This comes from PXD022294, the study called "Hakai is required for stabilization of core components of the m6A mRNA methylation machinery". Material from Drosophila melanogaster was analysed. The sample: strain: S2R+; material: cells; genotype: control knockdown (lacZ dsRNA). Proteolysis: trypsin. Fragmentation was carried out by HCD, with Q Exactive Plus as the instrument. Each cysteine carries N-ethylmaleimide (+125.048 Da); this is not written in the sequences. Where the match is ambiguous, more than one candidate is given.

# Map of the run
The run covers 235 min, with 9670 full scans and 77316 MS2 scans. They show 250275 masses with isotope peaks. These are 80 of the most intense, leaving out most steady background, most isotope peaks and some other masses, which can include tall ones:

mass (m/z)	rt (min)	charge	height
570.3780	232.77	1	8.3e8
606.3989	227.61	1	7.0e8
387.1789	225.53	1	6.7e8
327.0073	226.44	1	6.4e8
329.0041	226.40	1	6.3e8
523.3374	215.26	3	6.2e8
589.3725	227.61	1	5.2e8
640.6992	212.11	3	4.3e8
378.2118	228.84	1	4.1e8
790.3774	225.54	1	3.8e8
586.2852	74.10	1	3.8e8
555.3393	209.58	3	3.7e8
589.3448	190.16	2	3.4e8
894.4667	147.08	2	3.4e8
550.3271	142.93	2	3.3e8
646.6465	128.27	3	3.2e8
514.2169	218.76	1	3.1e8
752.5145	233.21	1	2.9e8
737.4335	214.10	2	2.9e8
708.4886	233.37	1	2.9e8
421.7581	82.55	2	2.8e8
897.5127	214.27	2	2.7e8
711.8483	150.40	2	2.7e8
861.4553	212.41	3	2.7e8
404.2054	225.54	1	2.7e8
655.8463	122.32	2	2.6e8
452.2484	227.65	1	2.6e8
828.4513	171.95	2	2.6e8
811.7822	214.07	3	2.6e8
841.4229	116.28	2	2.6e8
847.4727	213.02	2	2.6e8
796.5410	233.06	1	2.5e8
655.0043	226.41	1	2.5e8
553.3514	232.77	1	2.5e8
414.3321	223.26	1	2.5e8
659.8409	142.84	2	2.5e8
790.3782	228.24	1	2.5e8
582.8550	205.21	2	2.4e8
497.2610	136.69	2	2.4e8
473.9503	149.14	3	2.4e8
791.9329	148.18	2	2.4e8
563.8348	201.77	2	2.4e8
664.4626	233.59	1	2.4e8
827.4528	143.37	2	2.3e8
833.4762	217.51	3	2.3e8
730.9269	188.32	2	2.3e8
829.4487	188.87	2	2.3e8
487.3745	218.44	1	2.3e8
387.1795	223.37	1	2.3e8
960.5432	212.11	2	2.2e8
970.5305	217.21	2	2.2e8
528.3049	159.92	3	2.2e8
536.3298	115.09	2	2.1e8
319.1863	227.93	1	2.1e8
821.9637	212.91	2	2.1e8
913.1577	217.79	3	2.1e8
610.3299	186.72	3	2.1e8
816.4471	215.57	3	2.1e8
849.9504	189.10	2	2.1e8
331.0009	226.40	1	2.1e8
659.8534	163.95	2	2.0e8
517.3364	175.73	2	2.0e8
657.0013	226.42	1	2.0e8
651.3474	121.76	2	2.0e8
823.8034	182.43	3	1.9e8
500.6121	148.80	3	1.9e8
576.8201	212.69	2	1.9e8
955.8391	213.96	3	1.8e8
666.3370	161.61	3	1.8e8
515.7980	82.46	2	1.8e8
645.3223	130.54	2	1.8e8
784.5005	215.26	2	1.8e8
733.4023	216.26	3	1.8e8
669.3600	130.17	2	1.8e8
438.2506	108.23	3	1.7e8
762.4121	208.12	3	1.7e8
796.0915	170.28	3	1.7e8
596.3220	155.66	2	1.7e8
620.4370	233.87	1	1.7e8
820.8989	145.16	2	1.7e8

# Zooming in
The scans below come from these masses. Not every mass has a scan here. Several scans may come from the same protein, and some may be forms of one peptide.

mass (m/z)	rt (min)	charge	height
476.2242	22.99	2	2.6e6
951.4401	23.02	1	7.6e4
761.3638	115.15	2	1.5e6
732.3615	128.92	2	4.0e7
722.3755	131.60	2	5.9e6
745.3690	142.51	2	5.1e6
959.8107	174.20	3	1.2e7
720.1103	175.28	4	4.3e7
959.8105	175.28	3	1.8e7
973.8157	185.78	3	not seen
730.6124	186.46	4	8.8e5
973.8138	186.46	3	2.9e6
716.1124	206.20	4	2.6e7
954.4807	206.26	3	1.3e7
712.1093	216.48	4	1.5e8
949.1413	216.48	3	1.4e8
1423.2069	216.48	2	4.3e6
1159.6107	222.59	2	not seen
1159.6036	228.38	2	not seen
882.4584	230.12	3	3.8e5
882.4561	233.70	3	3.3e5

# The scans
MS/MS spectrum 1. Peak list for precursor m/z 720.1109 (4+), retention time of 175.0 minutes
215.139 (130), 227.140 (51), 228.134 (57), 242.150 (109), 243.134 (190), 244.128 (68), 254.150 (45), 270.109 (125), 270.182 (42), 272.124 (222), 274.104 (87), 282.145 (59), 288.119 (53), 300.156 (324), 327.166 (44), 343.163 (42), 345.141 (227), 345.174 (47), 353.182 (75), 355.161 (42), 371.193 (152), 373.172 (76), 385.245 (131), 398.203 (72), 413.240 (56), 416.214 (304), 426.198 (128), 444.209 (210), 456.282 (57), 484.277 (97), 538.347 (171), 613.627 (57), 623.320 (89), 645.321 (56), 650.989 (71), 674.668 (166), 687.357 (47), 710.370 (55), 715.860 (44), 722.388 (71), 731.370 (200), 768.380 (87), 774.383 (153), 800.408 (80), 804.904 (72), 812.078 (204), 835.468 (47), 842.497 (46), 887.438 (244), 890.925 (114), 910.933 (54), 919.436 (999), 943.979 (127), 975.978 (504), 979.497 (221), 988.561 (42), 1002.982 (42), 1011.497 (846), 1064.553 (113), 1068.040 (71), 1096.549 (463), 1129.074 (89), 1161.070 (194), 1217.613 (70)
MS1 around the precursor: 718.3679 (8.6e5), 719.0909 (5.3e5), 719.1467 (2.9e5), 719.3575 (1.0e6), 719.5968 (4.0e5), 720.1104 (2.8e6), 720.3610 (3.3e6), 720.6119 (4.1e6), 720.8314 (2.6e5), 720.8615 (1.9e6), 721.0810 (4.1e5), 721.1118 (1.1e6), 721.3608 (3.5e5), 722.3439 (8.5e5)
What each peak is: 215.139: internal-IE-CO | 228.134: internal-IGG | 242.150: internal-GIA | 243.134: internal-IE | 270.109: b3-H2O+ | 270.182: internal-GVI | 272.124: internal-DGV | 274.104: internal-TDG | 282.145: internal-IEG-H2O | 288.119: b3+ | 300.156: internal-IEG | 343.163: internal-IGGD | 345.141: b4+ | 371.193: internal-EGIA | 373.172: internal-TDGV | 413.240: internal-IEGI | 416.214: a5+ | 426.198: b5-H2O+ | 444.209: b5+ | 538.347: y4+ | 645.321: y11++ | 650.989: y17+++ | 674.668: y18+++ | 715.860: precursor-NH3++++ | 731.370: y20+++ | 774.383: y21+++ | 800.408: y6+ | 804.904: y13++ | 812.078: y22+++ | 887.438: y16-CH4SO++ | 890.925: y15++ | 919.436: y16++ | 943.979: y17-CH4SO++ | 975.978: y17++ | 979.497: y18-CH4SO++ | 1002.982: y18-NH3++ | 1011.497: y18++ | 1064.553: y20-CH4SO++ | 1068.040: y19++ | 1096.549: y20++ | 1129.074: y21-CH4SO++ | 1161.070: y21++ | 1217.613: y22++
Candidates, best first:
  ATDGVIEGIAIGGDRYPGSTFM(+15.99)DHILR (99%)
From: ATP-citrate synthase (Acly, Q7KN85)

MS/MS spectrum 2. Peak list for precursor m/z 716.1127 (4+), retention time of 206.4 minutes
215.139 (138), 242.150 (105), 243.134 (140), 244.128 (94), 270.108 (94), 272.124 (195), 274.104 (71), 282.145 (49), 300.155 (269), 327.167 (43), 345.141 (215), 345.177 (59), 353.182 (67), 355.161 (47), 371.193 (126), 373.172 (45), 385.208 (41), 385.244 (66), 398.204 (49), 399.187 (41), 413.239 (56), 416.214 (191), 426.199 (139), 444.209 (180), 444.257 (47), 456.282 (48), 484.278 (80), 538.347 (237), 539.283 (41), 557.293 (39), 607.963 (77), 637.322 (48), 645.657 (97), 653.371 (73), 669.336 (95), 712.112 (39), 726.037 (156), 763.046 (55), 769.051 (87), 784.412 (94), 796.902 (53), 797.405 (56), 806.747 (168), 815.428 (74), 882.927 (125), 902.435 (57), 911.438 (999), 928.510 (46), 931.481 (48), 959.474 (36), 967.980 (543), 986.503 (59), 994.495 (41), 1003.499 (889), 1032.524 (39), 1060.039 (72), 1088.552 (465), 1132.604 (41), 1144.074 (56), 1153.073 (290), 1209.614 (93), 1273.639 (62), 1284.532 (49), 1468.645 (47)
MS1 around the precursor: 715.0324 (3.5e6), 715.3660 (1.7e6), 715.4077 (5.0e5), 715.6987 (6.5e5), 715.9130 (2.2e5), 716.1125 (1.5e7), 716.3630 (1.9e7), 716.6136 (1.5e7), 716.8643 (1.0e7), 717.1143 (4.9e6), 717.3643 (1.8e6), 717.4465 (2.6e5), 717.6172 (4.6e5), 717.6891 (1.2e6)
Against scan 1, the neutral mass is about 15.99 Da lighter. The peaks in common include scan 1's b4+, b5+ and y4+. Moved by the same mass, divided by the ion's charge: scan 1's y6+ to 784.412, y11++ to 637.322, y13++ to 796.902, y15++ to 882.927, y16++ to 911.438.
What each peak is: 215.139: internal-IE-CO | 242.150: internal-GIA | 243.134: internal-IE | 270.108: b3-H2O+ | 272.124: internal-DGV | 274.104: internal-TDG | 282.145: internal-IEG-H2O | 300.155: internal-IEG | 345.141: b4+ | 371.193: internal-EGIA | 373.172: internal-TDGV | 385.208: internal-DGVI | 413.239: internal-IEGI | 416.214: a5+ | 426.199: b5-H2O+ | 444.209: b5+ | 538.347: y4+ | 539.283: b6-H2O+ | 557.293: b6+ | 607.963: y16+++ | 637.322: y11++ | 645.657: y17+++ | 653.371: y5+ | 669.336: y18+++ | 726.037: y20+++ | 769.051: y21+++ | 784.412: y6+ | 796.902: y13++ | 797.405: y13++ isotope | 806.747: y22+++ | 882.927: y15++ | 902.435: y16-H2O++ | 911.438: y16++ | 931.481: y7+ | 959.474: y17-NH3++ | 967.980: y17++ | 994.495: y18-H2O++ | 1003.499: y18++ | 1032.524: y8+ | 1060.039: y19++ | 1088.552: y20++ | 1144.074: y21-H2O++ | 1153.073: y21++ | 1209.614: y22++ | 1273.639: y11+
Candidates, best first:
  ATDGVIEGIAIGGDRYPGSTFMDHILR (99%)
From: ATP-citrate synthase (Acly, Q7KN85)

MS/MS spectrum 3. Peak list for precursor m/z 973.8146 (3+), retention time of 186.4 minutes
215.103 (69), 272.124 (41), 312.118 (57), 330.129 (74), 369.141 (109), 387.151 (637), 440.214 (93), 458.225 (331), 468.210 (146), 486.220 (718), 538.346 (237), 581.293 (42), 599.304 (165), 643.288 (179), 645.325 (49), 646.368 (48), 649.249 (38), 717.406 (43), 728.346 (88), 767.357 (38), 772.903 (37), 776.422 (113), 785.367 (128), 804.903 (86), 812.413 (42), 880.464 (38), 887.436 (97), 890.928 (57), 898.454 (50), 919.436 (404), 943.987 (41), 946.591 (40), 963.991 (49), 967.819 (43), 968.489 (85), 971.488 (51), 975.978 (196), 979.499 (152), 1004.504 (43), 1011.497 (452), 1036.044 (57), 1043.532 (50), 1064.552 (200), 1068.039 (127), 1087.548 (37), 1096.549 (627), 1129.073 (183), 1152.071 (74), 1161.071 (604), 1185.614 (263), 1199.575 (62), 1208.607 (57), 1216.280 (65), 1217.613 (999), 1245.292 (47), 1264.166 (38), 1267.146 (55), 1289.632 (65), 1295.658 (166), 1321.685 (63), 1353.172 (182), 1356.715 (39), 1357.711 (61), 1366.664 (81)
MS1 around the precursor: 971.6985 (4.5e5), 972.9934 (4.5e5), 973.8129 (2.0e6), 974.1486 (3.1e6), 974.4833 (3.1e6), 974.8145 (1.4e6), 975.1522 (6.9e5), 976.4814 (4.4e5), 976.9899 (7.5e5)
Against scan 1, this peptide measures about 42.01 Da heavier. Shared peaks include that scan's y15++, y16++, y17++, y18++, y19++, y20++, y21++ and y22++. Shifted by that mass: that scan's b3+ to 330.129, b4+ to 387.151, b5+ to 486.220.
What each peak is: 215.103: b2+ | 272.124: internal-DGV | 312.118: b3-H2O+ | 330.129: b3+ | 369.141: b4-H2O+ | 387.151: b4+ | 458.225: a5+ | 468.210: b5-H2O+ | 486.220: b5+ | 538.346: y4+ | 581.293: b6-H2O+ | 599.304: b6+ | 645.325: y11++ | 728.346: b7+ | 767.357: b8-H2O+ | 772.903: y13-CH4SO++ | 785.367: b8+ | 804.903: y13++ | 887.436: y16-CH4SO++ | 890.928: y15++ | 898.454: b9+ | 919.436: y16++ | 967.819: precursor-H2O+++ | 975.978: y17++ | 979.499: y18-CH4SO++ | 1011.497: y18++ | 1036.044: y19-CH4SO++ | 1064.552: y20-CH4SO++ | 1068.039: y19++ | 1087.548: y20-H2O++ | 1096.549: y20++ | 1129.073: y21-CH4SO++ | 1152.071: y21-H2O++ | 1161.071: y21++ | 1185.614: y22-CH4SO++ | 1208.607: y22-H2O++ | 1217.613: y22++ | 1267.146: y23++ | 1289.632: y11+ | 1295.658: y24++ | 1353.172: y25++
Candidates, best first:
  (+42.01)-ATDGVIEGIAIGGDRYPGSTFM(+15.99)DHILR (85%)
From: ATP-citrate synthase (Acly, Q7KN85)

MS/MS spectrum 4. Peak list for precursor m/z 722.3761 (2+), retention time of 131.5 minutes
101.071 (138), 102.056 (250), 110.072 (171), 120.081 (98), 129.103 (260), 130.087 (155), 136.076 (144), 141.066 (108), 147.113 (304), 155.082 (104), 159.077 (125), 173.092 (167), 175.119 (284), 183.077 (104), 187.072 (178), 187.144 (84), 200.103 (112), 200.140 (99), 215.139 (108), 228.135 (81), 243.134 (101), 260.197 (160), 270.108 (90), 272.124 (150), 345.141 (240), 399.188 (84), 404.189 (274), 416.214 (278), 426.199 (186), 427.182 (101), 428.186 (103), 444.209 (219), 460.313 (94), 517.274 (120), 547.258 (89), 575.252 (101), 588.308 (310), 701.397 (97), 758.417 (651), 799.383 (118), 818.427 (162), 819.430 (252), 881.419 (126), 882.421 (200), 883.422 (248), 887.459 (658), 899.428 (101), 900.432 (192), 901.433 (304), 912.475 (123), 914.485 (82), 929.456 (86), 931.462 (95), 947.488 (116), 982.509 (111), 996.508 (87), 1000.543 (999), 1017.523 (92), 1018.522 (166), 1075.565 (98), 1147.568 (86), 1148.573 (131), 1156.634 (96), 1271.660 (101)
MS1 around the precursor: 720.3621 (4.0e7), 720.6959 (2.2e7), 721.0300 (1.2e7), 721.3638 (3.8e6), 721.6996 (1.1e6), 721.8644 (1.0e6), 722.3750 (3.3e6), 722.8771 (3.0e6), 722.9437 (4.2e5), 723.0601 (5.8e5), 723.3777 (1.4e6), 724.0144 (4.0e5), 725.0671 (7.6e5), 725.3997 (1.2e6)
What each peak is: 102.056: imm E | 155.082: b2-H2O+ | 159.077: internal-EG-CO | 173.092: b2+ | 175.119: y1+ | 187.072: internal-EG | 215.139: internal-IE-CO | 228.135: internal-IGG | 243.134: internal-IE | 270.108: b3-H2O+ | 272.124: internal-DGV | 345.141: b4+ | 404.189: y4+ | 416.214: a5+ | 426.199: b5-H2O+ | 444.209: b5+ | 517.274: y5+ | 588.308: y6+ | 701.397: y7+ | 758.417: y8+ | 887.459: y9+ | 1000.543: y10+ | 1156.634: y12+ | 1271.660: y13+
Candidates, best first:
  ATDGVIEGIAIGGDR (99%)
From: ATP-citrate synthase (Acly, Q7KN85)

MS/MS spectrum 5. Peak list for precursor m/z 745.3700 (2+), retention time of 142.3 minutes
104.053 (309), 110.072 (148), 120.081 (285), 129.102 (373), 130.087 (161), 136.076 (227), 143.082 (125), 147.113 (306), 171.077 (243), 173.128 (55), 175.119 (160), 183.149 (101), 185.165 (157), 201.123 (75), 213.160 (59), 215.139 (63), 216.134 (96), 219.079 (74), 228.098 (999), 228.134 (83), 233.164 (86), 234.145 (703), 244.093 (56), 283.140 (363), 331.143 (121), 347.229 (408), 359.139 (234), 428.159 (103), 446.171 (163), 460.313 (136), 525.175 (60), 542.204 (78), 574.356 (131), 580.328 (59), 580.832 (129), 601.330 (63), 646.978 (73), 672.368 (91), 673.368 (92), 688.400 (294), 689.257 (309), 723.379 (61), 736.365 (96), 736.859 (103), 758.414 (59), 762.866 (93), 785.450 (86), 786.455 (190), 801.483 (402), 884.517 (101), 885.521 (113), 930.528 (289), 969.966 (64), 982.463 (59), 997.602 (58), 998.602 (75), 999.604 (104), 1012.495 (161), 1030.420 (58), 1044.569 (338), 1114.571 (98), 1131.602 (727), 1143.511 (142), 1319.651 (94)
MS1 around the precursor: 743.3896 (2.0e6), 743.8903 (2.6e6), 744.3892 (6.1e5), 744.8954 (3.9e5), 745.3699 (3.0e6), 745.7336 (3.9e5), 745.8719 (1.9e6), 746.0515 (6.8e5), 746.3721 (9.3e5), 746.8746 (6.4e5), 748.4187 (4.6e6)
What each peak is: 104.053: imm M | 129.102: y1-H2O+ | 130.087: y1-NH3+ | 143.082: a2+ | 147.113: y1+ | 171.077: b2+ | 173.128: internal-IS-CO | 201.123: internal-IS | 216.134: y2-H2O+ | 219.079: internal-MS | 228.098: b3+ | 228.134: internal-LN | 234.145: y2+ | 244.093: internal-NE | 331.143: a4+ | 347.229: y3+ | 359.139: b4+ | 428.159: b5-H2O+ | 446.171: b5+ | 460.313: y4+ | 542.204: b6-H2O+ | 574.356: y5+ | 688.400: y6+ | 689.257: b7+ | 736.365: precursor-H2O++ | 736.859: precursor-NH3++ | 801.483: y7+ | 930.528: y8+ | 1030.420: b10+ | 1044.569: y9+ | 1114.571: y10-NH3+ | 1131.602: y10+ | 1143.511: b11+
Candidates, best first:
  (+26.02)-SGGMSNELNNIISK (90%)
From: ATP-citrate synthase (Acly, Q7KN85)

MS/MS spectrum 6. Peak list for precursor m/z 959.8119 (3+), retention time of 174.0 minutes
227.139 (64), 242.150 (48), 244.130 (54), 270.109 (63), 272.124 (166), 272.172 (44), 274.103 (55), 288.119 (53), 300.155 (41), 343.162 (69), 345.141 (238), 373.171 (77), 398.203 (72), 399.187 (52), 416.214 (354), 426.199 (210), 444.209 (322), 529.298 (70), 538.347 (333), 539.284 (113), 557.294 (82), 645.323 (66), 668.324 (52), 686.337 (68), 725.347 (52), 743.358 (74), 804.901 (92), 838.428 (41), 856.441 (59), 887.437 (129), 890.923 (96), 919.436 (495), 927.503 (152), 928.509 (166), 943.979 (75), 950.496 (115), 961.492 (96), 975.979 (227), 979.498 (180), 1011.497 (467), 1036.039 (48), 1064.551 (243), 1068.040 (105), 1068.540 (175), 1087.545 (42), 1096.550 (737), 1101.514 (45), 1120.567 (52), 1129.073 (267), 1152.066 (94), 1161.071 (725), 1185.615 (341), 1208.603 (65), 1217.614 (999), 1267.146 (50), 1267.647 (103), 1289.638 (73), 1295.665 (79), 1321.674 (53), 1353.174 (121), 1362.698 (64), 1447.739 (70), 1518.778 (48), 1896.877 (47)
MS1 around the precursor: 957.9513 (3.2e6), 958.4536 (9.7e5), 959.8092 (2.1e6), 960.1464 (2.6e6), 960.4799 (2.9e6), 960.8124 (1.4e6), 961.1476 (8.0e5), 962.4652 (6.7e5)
Same neutral mass as scan 1, in a different charge state. Shared peaks include that scan's y15++, y16++, y17++, y18++, y19++, y20++, y21++ and y22++.
What each peak is: 242.150: internal-GIA | 270.109: b3-H2O+ | 272.124: internal-DGV | 274.103: internal-TDG | 288.119: b3+ | 300.155: internal-IEG | 343.162: internal-IGGD | 345.141: b4+ | 373.171: internal-TDGV | 416.214: a5+ | 426.199: b5-H2O+ | 444.209: b5+ | 529.298: a6+ | 538.347: y4+ | 539.284: b6-H2O+ | 557.294: b6+ | 645.323: y11++ | 668.324: b7-H2O+ | 686.337: b7+ | 725.347: b8-H2O+ | 743.358: b8+ | 804.901: y13++ | 838.428: b9-H2O+ | 856.441: b9+ | 887.437: y16-CH4SO++ | 890.923: y15++ | 919.436: y16++ | 943.979: y17-CH4SO++ | 975.979: y17++ | 979.498: y18-CH4SO++ | 1011.497: y18++ | 1036.039: y19-CH4SO++ | 1064.551: y20-CH4SO++ | 1068.040: y19++ | 1068.540: y19++ isotope | 1087.545: y20-H2O++ | 1096.550: y20++ | 1129.073: y21-CH4SO++ | 1152.066: y21-H2O++ | 1161.071: y21++ | 1185.615: y22-CH4SO++ | 1208.603: y22-H2O++ | 1217.614: y22++ | 1267.146: y23++ | 1267.647: y23++ isotope | 1289.638: y11+ | 1295.665: y24++ | 1353.174: y25++
Candidates, best first:
  ATDGVIEGIAIGGDRYPGSTFM(+15.99)DHILR (99%)
From: ATP-citrate synthase (Acly, Q7KN85)

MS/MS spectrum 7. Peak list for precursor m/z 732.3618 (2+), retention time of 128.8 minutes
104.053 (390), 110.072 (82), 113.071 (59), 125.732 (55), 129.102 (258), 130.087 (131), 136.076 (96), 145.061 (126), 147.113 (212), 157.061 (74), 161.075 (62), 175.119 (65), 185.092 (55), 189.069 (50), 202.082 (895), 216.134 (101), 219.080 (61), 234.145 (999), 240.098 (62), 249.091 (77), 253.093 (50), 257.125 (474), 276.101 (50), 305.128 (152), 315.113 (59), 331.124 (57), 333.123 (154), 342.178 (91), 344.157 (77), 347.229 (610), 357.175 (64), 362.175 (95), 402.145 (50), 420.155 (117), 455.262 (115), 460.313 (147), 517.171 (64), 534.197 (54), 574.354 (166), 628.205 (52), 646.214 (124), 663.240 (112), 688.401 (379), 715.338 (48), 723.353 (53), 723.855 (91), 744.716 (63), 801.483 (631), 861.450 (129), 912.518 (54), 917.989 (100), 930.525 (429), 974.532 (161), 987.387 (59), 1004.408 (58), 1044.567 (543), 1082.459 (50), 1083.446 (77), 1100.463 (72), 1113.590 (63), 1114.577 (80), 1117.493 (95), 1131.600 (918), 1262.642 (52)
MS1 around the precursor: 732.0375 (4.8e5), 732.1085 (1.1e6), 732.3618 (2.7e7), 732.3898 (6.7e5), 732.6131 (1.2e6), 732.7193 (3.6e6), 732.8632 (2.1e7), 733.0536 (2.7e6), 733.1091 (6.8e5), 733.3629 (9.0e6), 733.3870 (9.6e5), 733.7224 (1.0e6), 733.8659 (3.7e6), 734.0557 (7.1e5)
Compared with scan 5, the neutral mass is about 26.02 Da lighter. The peaks in common include that scan's y3+, y4+, y5+, y6+, y7+, y8+, y9+ and y10+. Shifted by that mass: scan 5's b2+ to 145.061, b3+ to 202.082, b4+ to 333.123, b5+ to 420.155, b7+ to 663.240.
What each peak is: 104.053: imm M | 129.102: y1-H2O+ | 130.087: y1-NH3+ | 145.061: b2+ | 147.113: y1+ | 161.075: internal-GM-CO | 189.069: internal-GM | 202.082: b3+ | 216.134: y2-H2O+ | 219.080: internal-MS | 234.145: y2+ | 276.101: internal-GMS | 305.128: a4+ | 315.113: b4-H2O+ | 331.124: internal-SNE | 333.123: b4+ | 342.178: internal-LNN | 347.229: y3+ | 357.175: internal-NEL | 402.145: b5-H2O+ | 420.155: b5+ | 455.262: internal-LNNI | 460.313: y4+ | 517.171: b6-NH3+ | 534.197: b6+ | 574.354: y5+ | 646.214: b7-NH3+ | 663.240: b7+ | 688.401: y6+ | 723.353: precursor-H2O++ | 723.855: precursor-NH3++ | 801.483: y7+ | 912.518: y8-H2O+ | 930.525: y8+ | 987.387: b10-NH3+ | 1004.408: b10+ | 1044.567: y9+ | 1100.463: b11-NH3+ | 1113.590: y10-H2O+ | 1114.577: y10-NH3+ | 1117.493: b11+ | 1131.600: y10+ | 1262.642: y11+
Candidates, best first:
  SGGMSNELNNIISK (99%)
From: ATP-citrate synthase (Acly, Q7KN85)

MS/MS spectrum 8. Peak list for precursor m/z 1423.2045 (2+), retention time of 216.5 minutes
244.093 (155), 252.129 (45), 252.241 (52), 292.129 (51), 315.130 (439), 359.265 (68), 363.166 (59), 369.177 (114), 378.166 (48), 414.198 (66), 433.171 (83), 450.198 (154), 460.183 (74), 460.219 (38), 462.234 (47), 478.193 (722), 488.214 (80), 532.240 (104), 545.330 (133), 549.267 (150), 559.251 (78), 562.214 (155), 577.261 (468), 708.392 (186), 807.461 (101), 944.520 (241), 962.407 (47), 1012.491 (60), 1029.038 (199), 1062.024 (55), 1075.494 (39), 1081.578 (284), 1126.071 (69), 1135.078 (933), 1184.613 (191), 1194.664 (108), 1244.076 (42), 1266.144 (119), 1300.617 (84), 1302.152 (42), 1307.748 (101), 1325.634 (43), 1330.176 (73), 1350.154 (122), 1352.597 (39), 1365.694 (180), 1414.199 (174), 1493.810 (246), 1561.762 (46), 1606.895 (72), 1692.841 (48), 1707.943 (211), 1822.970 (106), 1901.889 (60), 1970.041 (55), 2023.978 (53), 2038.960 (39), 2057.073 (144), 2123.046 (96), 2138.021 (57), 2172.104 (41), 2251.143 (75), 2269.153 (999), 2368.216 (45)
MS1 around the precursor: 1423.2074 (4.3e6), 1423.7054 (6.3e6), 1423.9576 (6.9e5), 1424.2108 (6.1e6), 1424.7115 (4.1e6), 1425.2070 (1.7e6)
What each peak is: 244.093: b3+ | 292.129: internal-GAY | 315.130: b4+ | 359.265: y3+ | 363.166: internal-AGAY | 450.198: a5+ | 460.183: b5-H2O+ | 478.193: b5+ | 545.330: y5+ | 549.267: a6+ | 559.251: b6-H2O+ | 562.214: internal-PDSFD | 577.261: b6+ | 708.392: y6+ | 807.461: y7+ | 944.520: y8+ | 1029.038: y18++ | 1081.578: y9+ | 1126.071: y20-H2O++ | 1135.078: y20++ | 1184.613: y21++ | 1194.664: y10+ | 1244.076: b23++ | 1266.144: y22++ | 1300.617: b24++ | 1307.748: y11+ | 1330.176: y24++ | 1350.154: b25++ | 1352.597: b13+ | 1365.694: y25++ | 1414.199: precursor-H2O++ | 1493.810: y13+ | 1606.895: y14+ | 1707.943: y15+ | 1822.970: y16+ | 1901.889: b18+ | 1970.041: y17+ | 2038.960: b19+ | 2057.073: y18+ | 2138.021: b20+ | 2172.104: y19+ | 2251.143: y20-H2O+ | 2269.153: y20+ | 2368.216: y21+
Candidates, best first:
  DAGAYVPDSFDTLGELIHHVYGELVK (99%)
From: ATP-citrate synthase (Acly, Q7KN85)

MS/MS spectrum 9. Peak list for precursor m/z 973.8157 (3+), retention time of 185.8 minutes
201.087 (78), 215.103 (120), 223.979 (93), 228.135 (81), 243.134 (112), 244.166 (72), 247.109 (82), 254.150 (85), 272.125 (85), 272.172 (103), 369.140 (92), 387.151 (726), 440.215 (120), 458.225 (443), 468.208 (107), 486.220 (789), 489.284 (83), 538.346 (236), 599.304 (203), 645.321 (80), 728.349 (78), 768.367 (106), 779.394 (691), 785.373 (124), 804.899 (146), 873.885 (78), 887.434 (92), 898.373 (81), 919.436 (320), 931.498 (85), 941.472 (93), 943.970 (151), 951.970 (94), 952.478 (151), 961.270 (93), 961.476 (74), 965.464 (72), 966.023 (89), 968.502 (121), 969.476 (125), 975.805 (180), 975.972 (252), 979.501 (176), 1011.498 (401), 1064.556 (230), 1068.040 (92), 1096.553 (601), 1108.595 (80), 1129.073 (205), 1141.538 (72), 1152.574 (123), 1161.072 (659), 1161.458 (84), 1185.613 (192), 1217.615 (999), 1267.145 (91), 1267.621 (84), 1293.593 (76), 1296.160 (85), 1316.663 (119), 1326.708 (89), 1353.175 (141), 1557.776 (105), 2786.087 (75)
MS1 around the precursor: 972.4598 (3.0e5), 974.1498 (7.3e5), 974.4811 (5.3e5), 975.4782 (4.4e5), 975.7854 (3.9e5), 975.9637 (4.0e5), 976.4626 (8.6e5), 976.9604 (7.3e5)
What each peak is: 215.103: b2+ | 228.135: internal-IGG | 243.134: internal-IE | 272.125: internal-DGV | 369.140: b4-H2O+ | 387.151: b4+ | 458.225: a5+ | 468.208: b5-H2O+ | 486.220: b5+ | 538.346: y4+ | 599.304: b6+ | 645.321: y11++ | 728.349: b7+ | 785.373: b8+ | 804.899: y13++ | 887.434: y16-CH4SO++ | 919.436: y16++ | 952.478: precursor-CH4SO+++ | 975.972: y17++ | 979.501: y18-CH4SO++ | 1011.498: y18++ | 1064.556: b11-H2O+ | 1068.040: y19++ | 1096.553: y20++ | 1129.073: y21-CH4SO++ | 1161.072: y21++ | 1185.613: y22-CH4SO++ | 1217.615: y22++ | 1267.145: y23++ | 1353.175: y25++
Candidates, best first:
  (+42.01)-ATDGVIEGIAIGGDRYPGSTFM(+15.99)DHILR (25%)
  (+42.01)-ATDGVIEGIAIGGDRYP(+15.99)GSTFMDHILR (10%)
The site of the modification is ambiguous.
From: ATP-citrate synthase (Acly, Q7KN85), if the peptide is right

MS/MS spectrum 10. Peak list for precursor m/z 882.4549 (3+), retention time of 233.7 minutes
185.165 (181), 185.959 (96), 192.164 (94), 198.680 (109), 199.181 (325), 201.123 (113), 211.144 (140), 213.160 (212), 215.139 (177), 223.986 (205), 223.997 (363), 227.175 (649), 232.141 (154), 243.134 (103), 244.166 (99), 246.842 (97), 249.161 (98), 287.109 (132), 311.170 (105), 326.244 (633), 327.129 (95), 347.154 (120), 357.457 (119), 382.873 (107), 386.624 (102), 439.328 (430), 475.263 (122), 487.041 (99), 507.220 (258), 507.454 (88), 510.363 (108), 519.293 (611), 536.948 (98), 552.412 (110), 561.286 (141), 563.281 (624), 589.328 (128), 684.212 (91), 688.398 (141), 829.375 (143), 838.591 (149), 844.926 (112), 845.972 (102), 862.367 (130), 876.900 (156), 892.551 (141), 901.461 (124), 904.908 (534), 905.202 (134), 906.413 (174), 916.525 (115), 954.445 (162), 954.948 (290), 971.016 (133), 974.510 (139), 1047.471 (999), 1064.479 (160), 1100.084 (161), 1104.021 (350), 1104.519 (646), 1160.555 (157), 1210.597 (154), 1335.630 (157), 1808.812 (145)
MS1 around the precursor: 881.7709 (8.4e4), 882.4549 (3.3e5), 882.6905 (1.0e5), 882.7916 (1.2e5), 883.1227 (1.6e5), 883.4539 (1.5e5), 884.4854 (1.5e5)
What each peak is: 199.181: a2+ | 227.175: b2+ | 232.141: y2+ | 326.244: b3+ | 439.328: b4+ | 475.263: y4+ | 552.412: b5+ | 904.908: y16++ | 954.445: y17++ | 954.948: y17++ isotope | 1047.471: y19++ | 1104.021: y20++ | 1104.519: y20++ isotope | 1160.555: y21++ | 1335.630: y11+ | 1808.812: y16+
Candidates, best first:
  LIVLLGEVGGTEEYDVCAALKDGR (90%)
From: ATP-citrate synthase (Acly, Q7KN85)

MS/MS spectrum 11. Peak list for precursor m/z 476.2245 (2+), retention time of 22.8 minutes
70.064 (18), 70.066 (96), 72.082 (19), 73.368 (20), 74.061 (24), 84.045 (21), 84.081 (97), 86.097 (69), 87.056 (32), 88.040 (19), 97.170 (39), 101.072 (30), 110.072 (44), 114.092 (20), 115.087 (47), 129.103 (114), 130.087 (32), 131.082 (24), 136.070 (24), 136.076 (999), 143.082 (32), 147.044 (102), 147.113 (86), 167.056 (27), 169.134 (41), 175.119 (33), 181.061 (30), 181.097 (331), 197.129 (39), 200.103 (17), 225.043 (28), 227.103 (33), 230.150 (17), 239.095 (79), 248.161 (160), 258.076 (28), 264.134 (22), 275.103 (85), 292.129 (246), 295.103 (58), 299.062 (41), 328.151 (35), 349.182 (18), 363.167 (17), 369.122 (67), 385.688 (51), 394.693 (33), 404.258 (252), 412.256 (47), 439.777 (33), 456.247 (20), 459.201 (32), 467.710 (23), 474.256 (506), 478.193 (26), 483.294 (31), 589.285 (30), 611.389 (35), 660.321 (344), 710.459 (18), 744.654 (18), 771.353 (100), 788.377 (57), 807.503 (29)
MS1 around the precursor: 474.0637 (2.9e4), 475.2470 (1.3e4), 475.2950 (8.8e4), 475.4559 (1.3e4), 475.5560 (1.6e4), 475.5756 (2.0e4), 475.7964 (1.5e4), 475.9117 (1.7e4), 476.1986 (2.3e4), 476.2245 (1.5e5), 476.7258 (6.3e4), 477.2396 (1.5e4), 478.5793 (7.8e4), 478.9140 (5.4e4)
What each peak is: 70.066: imm P | 74.061: imm T | 84.045: imm E-H2O | 84.081: imm K-NH3 | 88.040: imm D | 101.072: imm Q | 129.103: y1-H2O+ | 130.087: y1-NH3+ | 136.076: imm Y | 147.113: y1+ | 200.103: internal-QA | 227.103: internal-PE | 230.150: y2-H2O+ | 248.161: y2+ | 264.134: a2+ | 275.103: b2-NH3+ | 292.129: b2+ | 328.151: internal-PET | 363.167: b3+ | 385.688: y7-H2O++ | 394.693: y7++ | 456.247: y4-H2O+ | 467.710: precursor-NH3++ | 474.256: y4+ | 478.193: b4+ | 589.285: y5+ | 660.321: y6+ | 771.353: y7-NH3+ | 788.377: y7+
Candidates, best first:
  YQADPETK (99%)
From: ATP-citrate synthase (Acly, Q7KN85)
Likely also present: AAPVKAPPAK [z=2] - 143.082: b2+ | 412.256: y4+ | 483.294: y5+ | 611.389: y6+ | 710.459: y7+

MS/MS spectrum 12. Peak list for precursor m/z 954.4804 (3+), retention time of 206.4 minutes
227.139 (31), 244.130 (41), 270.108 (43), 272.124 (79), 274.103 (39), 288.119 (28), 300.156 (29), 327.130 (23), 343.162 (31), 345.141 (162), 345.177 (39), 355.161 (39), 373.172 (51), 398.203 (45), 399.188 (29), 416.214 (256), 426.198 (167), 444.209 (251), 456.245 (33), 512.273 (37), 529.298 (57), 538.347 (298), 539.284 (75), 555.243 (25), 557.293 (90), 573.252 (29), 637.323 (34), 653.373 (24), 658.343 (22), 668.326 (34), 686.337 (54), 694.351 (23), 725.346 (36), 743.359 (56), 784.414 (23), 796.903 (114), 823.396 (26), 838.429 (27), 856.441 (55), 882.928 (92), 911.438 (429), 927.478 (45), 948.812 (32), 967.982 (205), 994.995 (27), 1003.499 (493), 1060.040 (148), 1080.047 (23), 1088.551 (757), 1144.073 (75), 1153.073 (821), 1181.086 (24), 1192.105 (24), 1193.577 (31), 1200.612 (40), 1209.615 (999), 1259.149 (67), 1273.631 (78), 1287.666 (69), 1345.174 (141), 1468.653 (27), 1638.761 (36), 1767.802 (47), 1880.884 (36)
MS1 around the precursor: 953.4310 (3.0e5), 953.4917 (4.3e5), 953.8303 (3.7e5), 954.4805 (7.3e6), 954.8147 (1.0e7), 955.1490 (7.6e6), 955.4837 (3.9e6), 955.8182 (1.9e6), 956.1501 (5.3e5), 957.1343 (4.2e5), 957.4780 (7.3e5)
Same neutral mass as scan 2, in a different charge state and at about the same time. Recurring here: that scan's y15++, y16++, y17++, y18++, y19++, y20++, y21++ and y22++.
What each peak is: 270.108: b3-H2O+ | 272.124: internal-DGV | 274.103: internal-TDG | 288.119: b3+ | 300.156: internal-IEG | 327.130: b4-H2O+ | 343.162: internal-IGGD | 345.141: b4+ | 373.172: internal-TDGV | 416.214: a5+ | 426.198: b5-H2O+ | 444.209: b5+ | 529.298: a6+ | 538.347: y4+ | 539.284: b6-H2O+ | 557.293: b6+ | 637.323: y11++ | 653.373: y5+ | 658.343: a7+ | 668.326: b7-H2O+ | 686.337: b7+ | 725.346: b8-H2O+ | 743.359: b8+ | 784.414: y6+ | 796.903: y13++ | 838.429: b9-H2O+ | 856.441: b9+ | 882.928: y15++ | 911.438: y16++ | 927.478: b10+ | 948.812: precursor-NH3+++ | 967.982: y17++ | 994.995: y18-NH3++ | 1003.499: y18++ | 1060.040: y19++ | 1080.047: y20-NH3++ | 1088.551: y20++ | 1144.073: y21-H2O++ | 1153.073: y21++ | 1200.612: y22-H2O++ | 1209.615: y22++ | 1259.149: y23++ | 1273.631: y11+ | 1287.666: y24++ | 1345.174: y25++
Candidates, best first:
  ATDGVIEGIAIGGDRYPGSTFMDHILR (99%)
From: ATP-citrate synthase (Acly, Q7KN85)

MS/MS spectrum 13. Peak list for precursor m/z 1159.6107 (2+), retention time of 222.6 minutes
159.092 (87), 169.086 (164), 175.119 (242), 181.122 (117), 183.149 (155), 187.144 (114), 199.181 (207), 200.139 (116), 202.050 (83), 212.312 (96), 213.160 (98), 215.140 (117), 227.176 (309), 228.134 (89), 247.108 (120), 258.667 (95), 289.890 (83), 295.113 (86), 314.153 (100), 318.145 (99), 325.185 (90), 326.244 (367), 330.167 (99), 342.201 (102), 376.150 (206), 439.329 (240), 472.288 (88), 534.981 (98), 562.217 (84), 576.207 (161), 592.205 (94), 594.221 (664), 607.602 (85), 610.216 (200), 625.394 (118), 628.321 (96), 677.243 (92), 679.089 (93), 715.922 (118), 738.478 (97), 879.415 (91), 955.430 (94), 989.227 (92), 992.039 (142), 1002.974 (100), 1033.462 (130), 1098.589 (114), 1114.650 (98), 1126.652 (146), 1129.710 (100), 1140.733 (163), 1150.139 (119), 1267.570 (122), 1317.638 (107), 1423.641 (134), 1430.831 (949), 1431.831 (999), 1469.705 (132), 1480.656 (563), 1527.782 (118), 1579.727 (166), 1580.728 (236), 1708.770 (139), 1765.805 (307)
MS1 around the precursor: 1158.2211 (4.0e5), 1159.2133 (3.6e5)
What each peak is: 199.181: a2+ | 227.176: b2+ | 326.244: b3+ | 439.329: b4+ | 738.478: b7+ | 1423.641: y12+ | 1480.656: y13+ | 1579.727: y14+ | 1580.728: y14+ isotope | 1708.770: y15+ | 1765.805: y16+
Candidates, best first:
  LIVLLGEVGGTEEYDVCAALK as its M+1 isotope (90%)
From: ATP-citrate synthase (Acly, Q7KN85)

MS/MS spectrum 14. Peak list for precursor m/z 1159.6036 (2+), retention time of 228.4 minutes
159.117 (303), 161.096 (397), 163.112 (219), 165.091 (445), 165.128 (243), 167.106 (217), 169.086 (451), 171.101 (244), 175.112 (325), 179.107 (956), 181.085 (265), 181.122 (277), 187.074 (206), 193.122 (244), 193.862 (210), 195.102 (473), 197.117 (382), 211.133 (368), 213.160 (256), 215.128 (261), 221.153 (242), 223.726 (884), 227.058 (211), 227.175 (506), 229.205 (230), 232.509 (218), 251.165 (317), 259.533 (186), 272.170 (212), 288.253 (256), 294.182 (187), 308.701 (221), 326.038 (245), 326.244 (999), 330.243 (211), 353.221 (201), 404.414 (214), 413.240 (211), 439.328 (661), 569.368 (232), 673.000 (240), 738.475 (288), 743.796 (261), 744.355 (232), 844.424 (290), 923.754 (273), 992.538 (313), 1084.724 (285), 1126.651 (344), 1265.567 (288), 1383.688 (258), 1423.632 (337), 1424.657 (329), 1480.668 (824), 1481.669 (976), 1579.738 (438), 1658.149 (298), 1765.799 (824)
What each peak is: 227.175: b2+ | 326.244: b3+ | 413.240: internal-LLGE | 439.328: b4+ | 738.475: b7+ | 844.424: y7+ | 1265.567: y10+ | 1423.632: y12+ | 1480.668: y13+ | 1481.669: y13+ isotope | 1579.738: y14+ | 1765.799: y16+
Candidates, best first:
  LIVLLGEVGGTEEYDVCAALK as its M+1 isotope (90%)
From: ATP-citrate synthase (Acly, Q7KN85)

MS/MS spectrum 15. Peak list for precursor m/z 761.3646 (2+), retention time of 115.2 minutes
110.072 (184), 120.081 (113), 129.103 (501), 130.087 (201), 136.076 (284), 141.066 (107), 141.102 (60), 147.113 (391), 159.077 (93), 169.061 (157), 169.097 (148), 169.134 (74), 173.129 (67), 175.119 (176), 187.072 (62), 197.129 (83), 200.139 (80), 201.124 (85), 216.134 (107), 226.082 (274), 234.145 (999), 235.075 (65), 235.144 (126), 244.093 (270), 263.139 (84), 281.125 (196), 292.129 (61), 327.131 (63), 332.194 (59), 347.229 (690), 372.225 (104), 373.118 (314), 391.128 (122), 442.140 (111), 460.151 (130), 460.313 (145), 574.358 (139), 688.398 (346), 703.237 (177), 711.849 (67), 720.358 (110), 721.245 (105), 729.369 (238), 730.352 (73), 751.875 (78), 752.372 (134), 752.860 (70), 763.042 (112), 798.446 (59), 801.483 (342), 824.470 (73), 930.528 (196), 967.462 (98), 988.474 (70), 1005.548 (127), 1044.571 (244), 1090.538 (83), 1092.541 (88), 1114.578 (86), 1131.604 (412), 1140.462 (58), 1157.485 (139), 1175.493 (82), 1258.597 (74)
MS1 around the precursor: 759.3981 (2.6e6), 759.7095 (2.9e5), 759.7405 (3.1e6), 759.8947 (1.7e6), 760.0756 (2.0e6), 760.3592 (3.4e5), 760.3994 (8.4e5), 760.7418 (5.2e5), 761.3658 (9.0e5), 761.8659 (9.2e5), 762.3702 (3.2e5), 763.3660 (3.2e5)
Relative to scan 7, the neutral mass is about 58.01 Da heavier. The peaks in common include scan 7's y3+, y4+, y5+, y6+, y7+, y8+, y9+ and y10+. Moved by the same mass: that scan's b4+ to 391.128, b7+ to 721.245, b11+ to 1175.493.
What each peak is: 129.103: y1-H2O+ | 130.087: y1-NH3+ | 147.113: y1+ | 159.077: a2+ | 169.061: b2-H2O+ | 173.129: internal-IS-CO | 187.072: b2+ | 201.124: internal-IS | 216.134: y2-H2O+ | 226.082: b3-H2O+ | 234.145: y2+ | 235.075: internal-M(+15.99)S | 244.093: b3+ | 327.131: b4-CH4SO+ | 347.229: y3+ | 373.118: b4-H2O+ | 391.128: b4+ | 460.151: b5-H2O+ | 460.313: y4+ | 574.358: y5+ | 688.398: y6+ | 703.237: b7-H2O+ | 721.245: b7+ | 729.369: precursor-CH4SO++ | 801.483: y7+ | 930.528: y8+ | 1044.571: y9+ | 1114.578: y10-NH3+ | 1131.604: y10+ | 1157.485: b11-H2O+ | 1175.493: b11+
Candidates, best first:
  (+42.01)-SGGM(+15.99)SNELNNIISK (85%)
From: ATP-citrate synthase (Acly, Q7KN85)

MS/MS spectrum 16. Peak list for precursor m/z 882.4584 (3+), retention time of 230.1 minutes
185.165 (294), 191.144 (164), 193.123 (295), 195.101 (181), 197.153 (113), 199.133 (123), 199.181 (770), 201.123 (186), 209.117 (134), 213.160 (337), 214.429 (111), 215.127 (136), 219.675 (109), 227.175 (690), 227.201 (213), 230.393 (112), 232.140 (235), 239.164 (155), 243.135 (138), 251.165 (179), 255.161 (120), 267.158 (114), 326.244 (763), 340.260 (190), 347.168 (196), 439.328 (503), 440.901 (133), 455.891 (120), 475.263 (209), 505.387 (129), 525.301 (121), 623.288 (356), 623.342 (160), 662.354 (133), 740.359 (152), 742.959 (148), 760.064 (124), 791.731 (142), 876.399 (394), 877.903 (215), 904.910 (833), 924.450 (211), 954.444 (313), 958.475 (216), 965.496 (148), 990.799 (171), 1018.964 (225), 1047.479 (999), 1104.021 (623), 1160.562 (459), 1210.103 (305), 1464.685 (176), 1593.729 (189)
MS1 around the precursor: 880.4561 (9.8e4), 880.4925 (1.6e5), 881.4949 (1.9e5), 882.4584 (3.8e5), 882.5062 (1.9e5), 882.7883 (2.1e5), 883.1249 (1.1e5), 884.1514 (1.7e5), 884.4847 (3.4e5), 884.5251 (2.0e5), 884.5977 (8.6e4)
Same precursor as scan 10, but 4 min earlier. The peaks in common include that scan's b4+, y2+, y4+, y16++, y17++, y19++, y20++ and y21++.
What each peak is: 185.165: internal-IV-CO | 199.181: a2+ | 213.160: internal-IV | 227.175: b2+ | 232.140: y2+ | 326.244: b3+ | 347.168: y3+ | 439.328: b4+ | 475.263: y4+ | 876.399: y15++ | 904.910: y16++ | 954.444: y17++ | 958.475: y8+ | 1018.964: y18++ | 1047.479: y19++ | 1104.021: y20++ | 1160.562: y21++ | 1210.103: y22++ | 1464.685: y12+ | 1593.729: y13+
Candidates, best first:
  LIVLLGEVGGTEEYDVCAALKDGR (99%)
From: ATP-citrate synthase (Acly, Q7KN85)

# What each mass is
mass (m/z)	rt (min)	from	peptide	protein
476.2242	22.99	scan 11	YQADPETK	Acly
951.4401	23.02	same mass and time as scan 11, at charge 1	YQADPETK	Acly
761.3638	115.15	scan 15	(+42.01)-SGGM(+15.99)SNELNNIISK	Acly
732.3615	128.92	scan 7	SGGMSNELNNIISK	Acly
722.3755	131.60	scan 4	ATDGVIEGIAIGGDR	Acly
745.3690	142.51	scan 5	(+26.02)-SGGMSNELNNIISK	Acly
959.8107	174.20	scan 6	ATDGVIEGIAIGGDRYPGSTFM(+15.99)DHILR	Acly
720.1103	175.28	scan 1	ATDGVIEGIAIGGDRYPGSTFM(+15.99)DHILR	Acly
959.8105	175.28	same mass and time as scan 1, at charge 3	ATDGVIEGIAIGGDRYPGSTFM(+15.99)DHILR	Acly
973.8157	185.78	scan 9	(+42.01)-ATDGVIEGIAIGGDRYPGSTFM(+15.99)DHILR (only a guess)	Acly, if the peptide is right
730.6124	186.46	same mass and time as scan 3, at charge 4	(+42.01)-ATDGVIEGIAIGGDRYPGSTFM(+15.99)DHILR	Acly
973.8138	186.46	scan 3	(+42.01)-ATDGVIEGIAIGGDRYPGSTFM(+15.99)DHILR	Acly
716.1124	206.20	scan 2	ATDGVIEGIAIGGDRYPGSTFMDHILR	Acly
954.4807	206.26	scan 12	ATDGVIEGIAIGGDRYPGSTFMDHILR	Acly
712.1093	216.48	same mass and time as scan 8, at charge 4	DAGAYVPDSFDTLGELIHHVYGELVK	Acly
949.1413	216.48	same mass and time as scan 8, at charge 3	DAGAYVPDSFDTLGELIHHVYGELVK	Acly
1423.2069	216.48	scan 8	DAGAYVPDSFDTLGELIHHVYGELVK	Acly
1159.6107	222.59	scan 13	LIVLLGEVGGTEEYDVCAALK as its M+1 isotope	Acly
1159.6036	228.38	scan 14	LIVLLGEVGGTEEYDVCAALK as its M+1 isotope	Acly
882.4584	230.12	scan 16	LIVLLGEVGGTEEYDVCAALKDGR	Acly
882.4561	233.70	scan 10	LIVLLGEVGGTEEYDVCAALKDGR	Acly

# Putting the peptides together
- Scans 1, 2, 3, 4, 5, 6, 7, 8, 10, 11, 12, 13, 14, 15 and 16: 7 peptides of ATP-citrate synthase (Acly, Q7KN85). These scans cover residues 675-747 and 793-818 of its 1112 residues. Scan 9 may belong here too.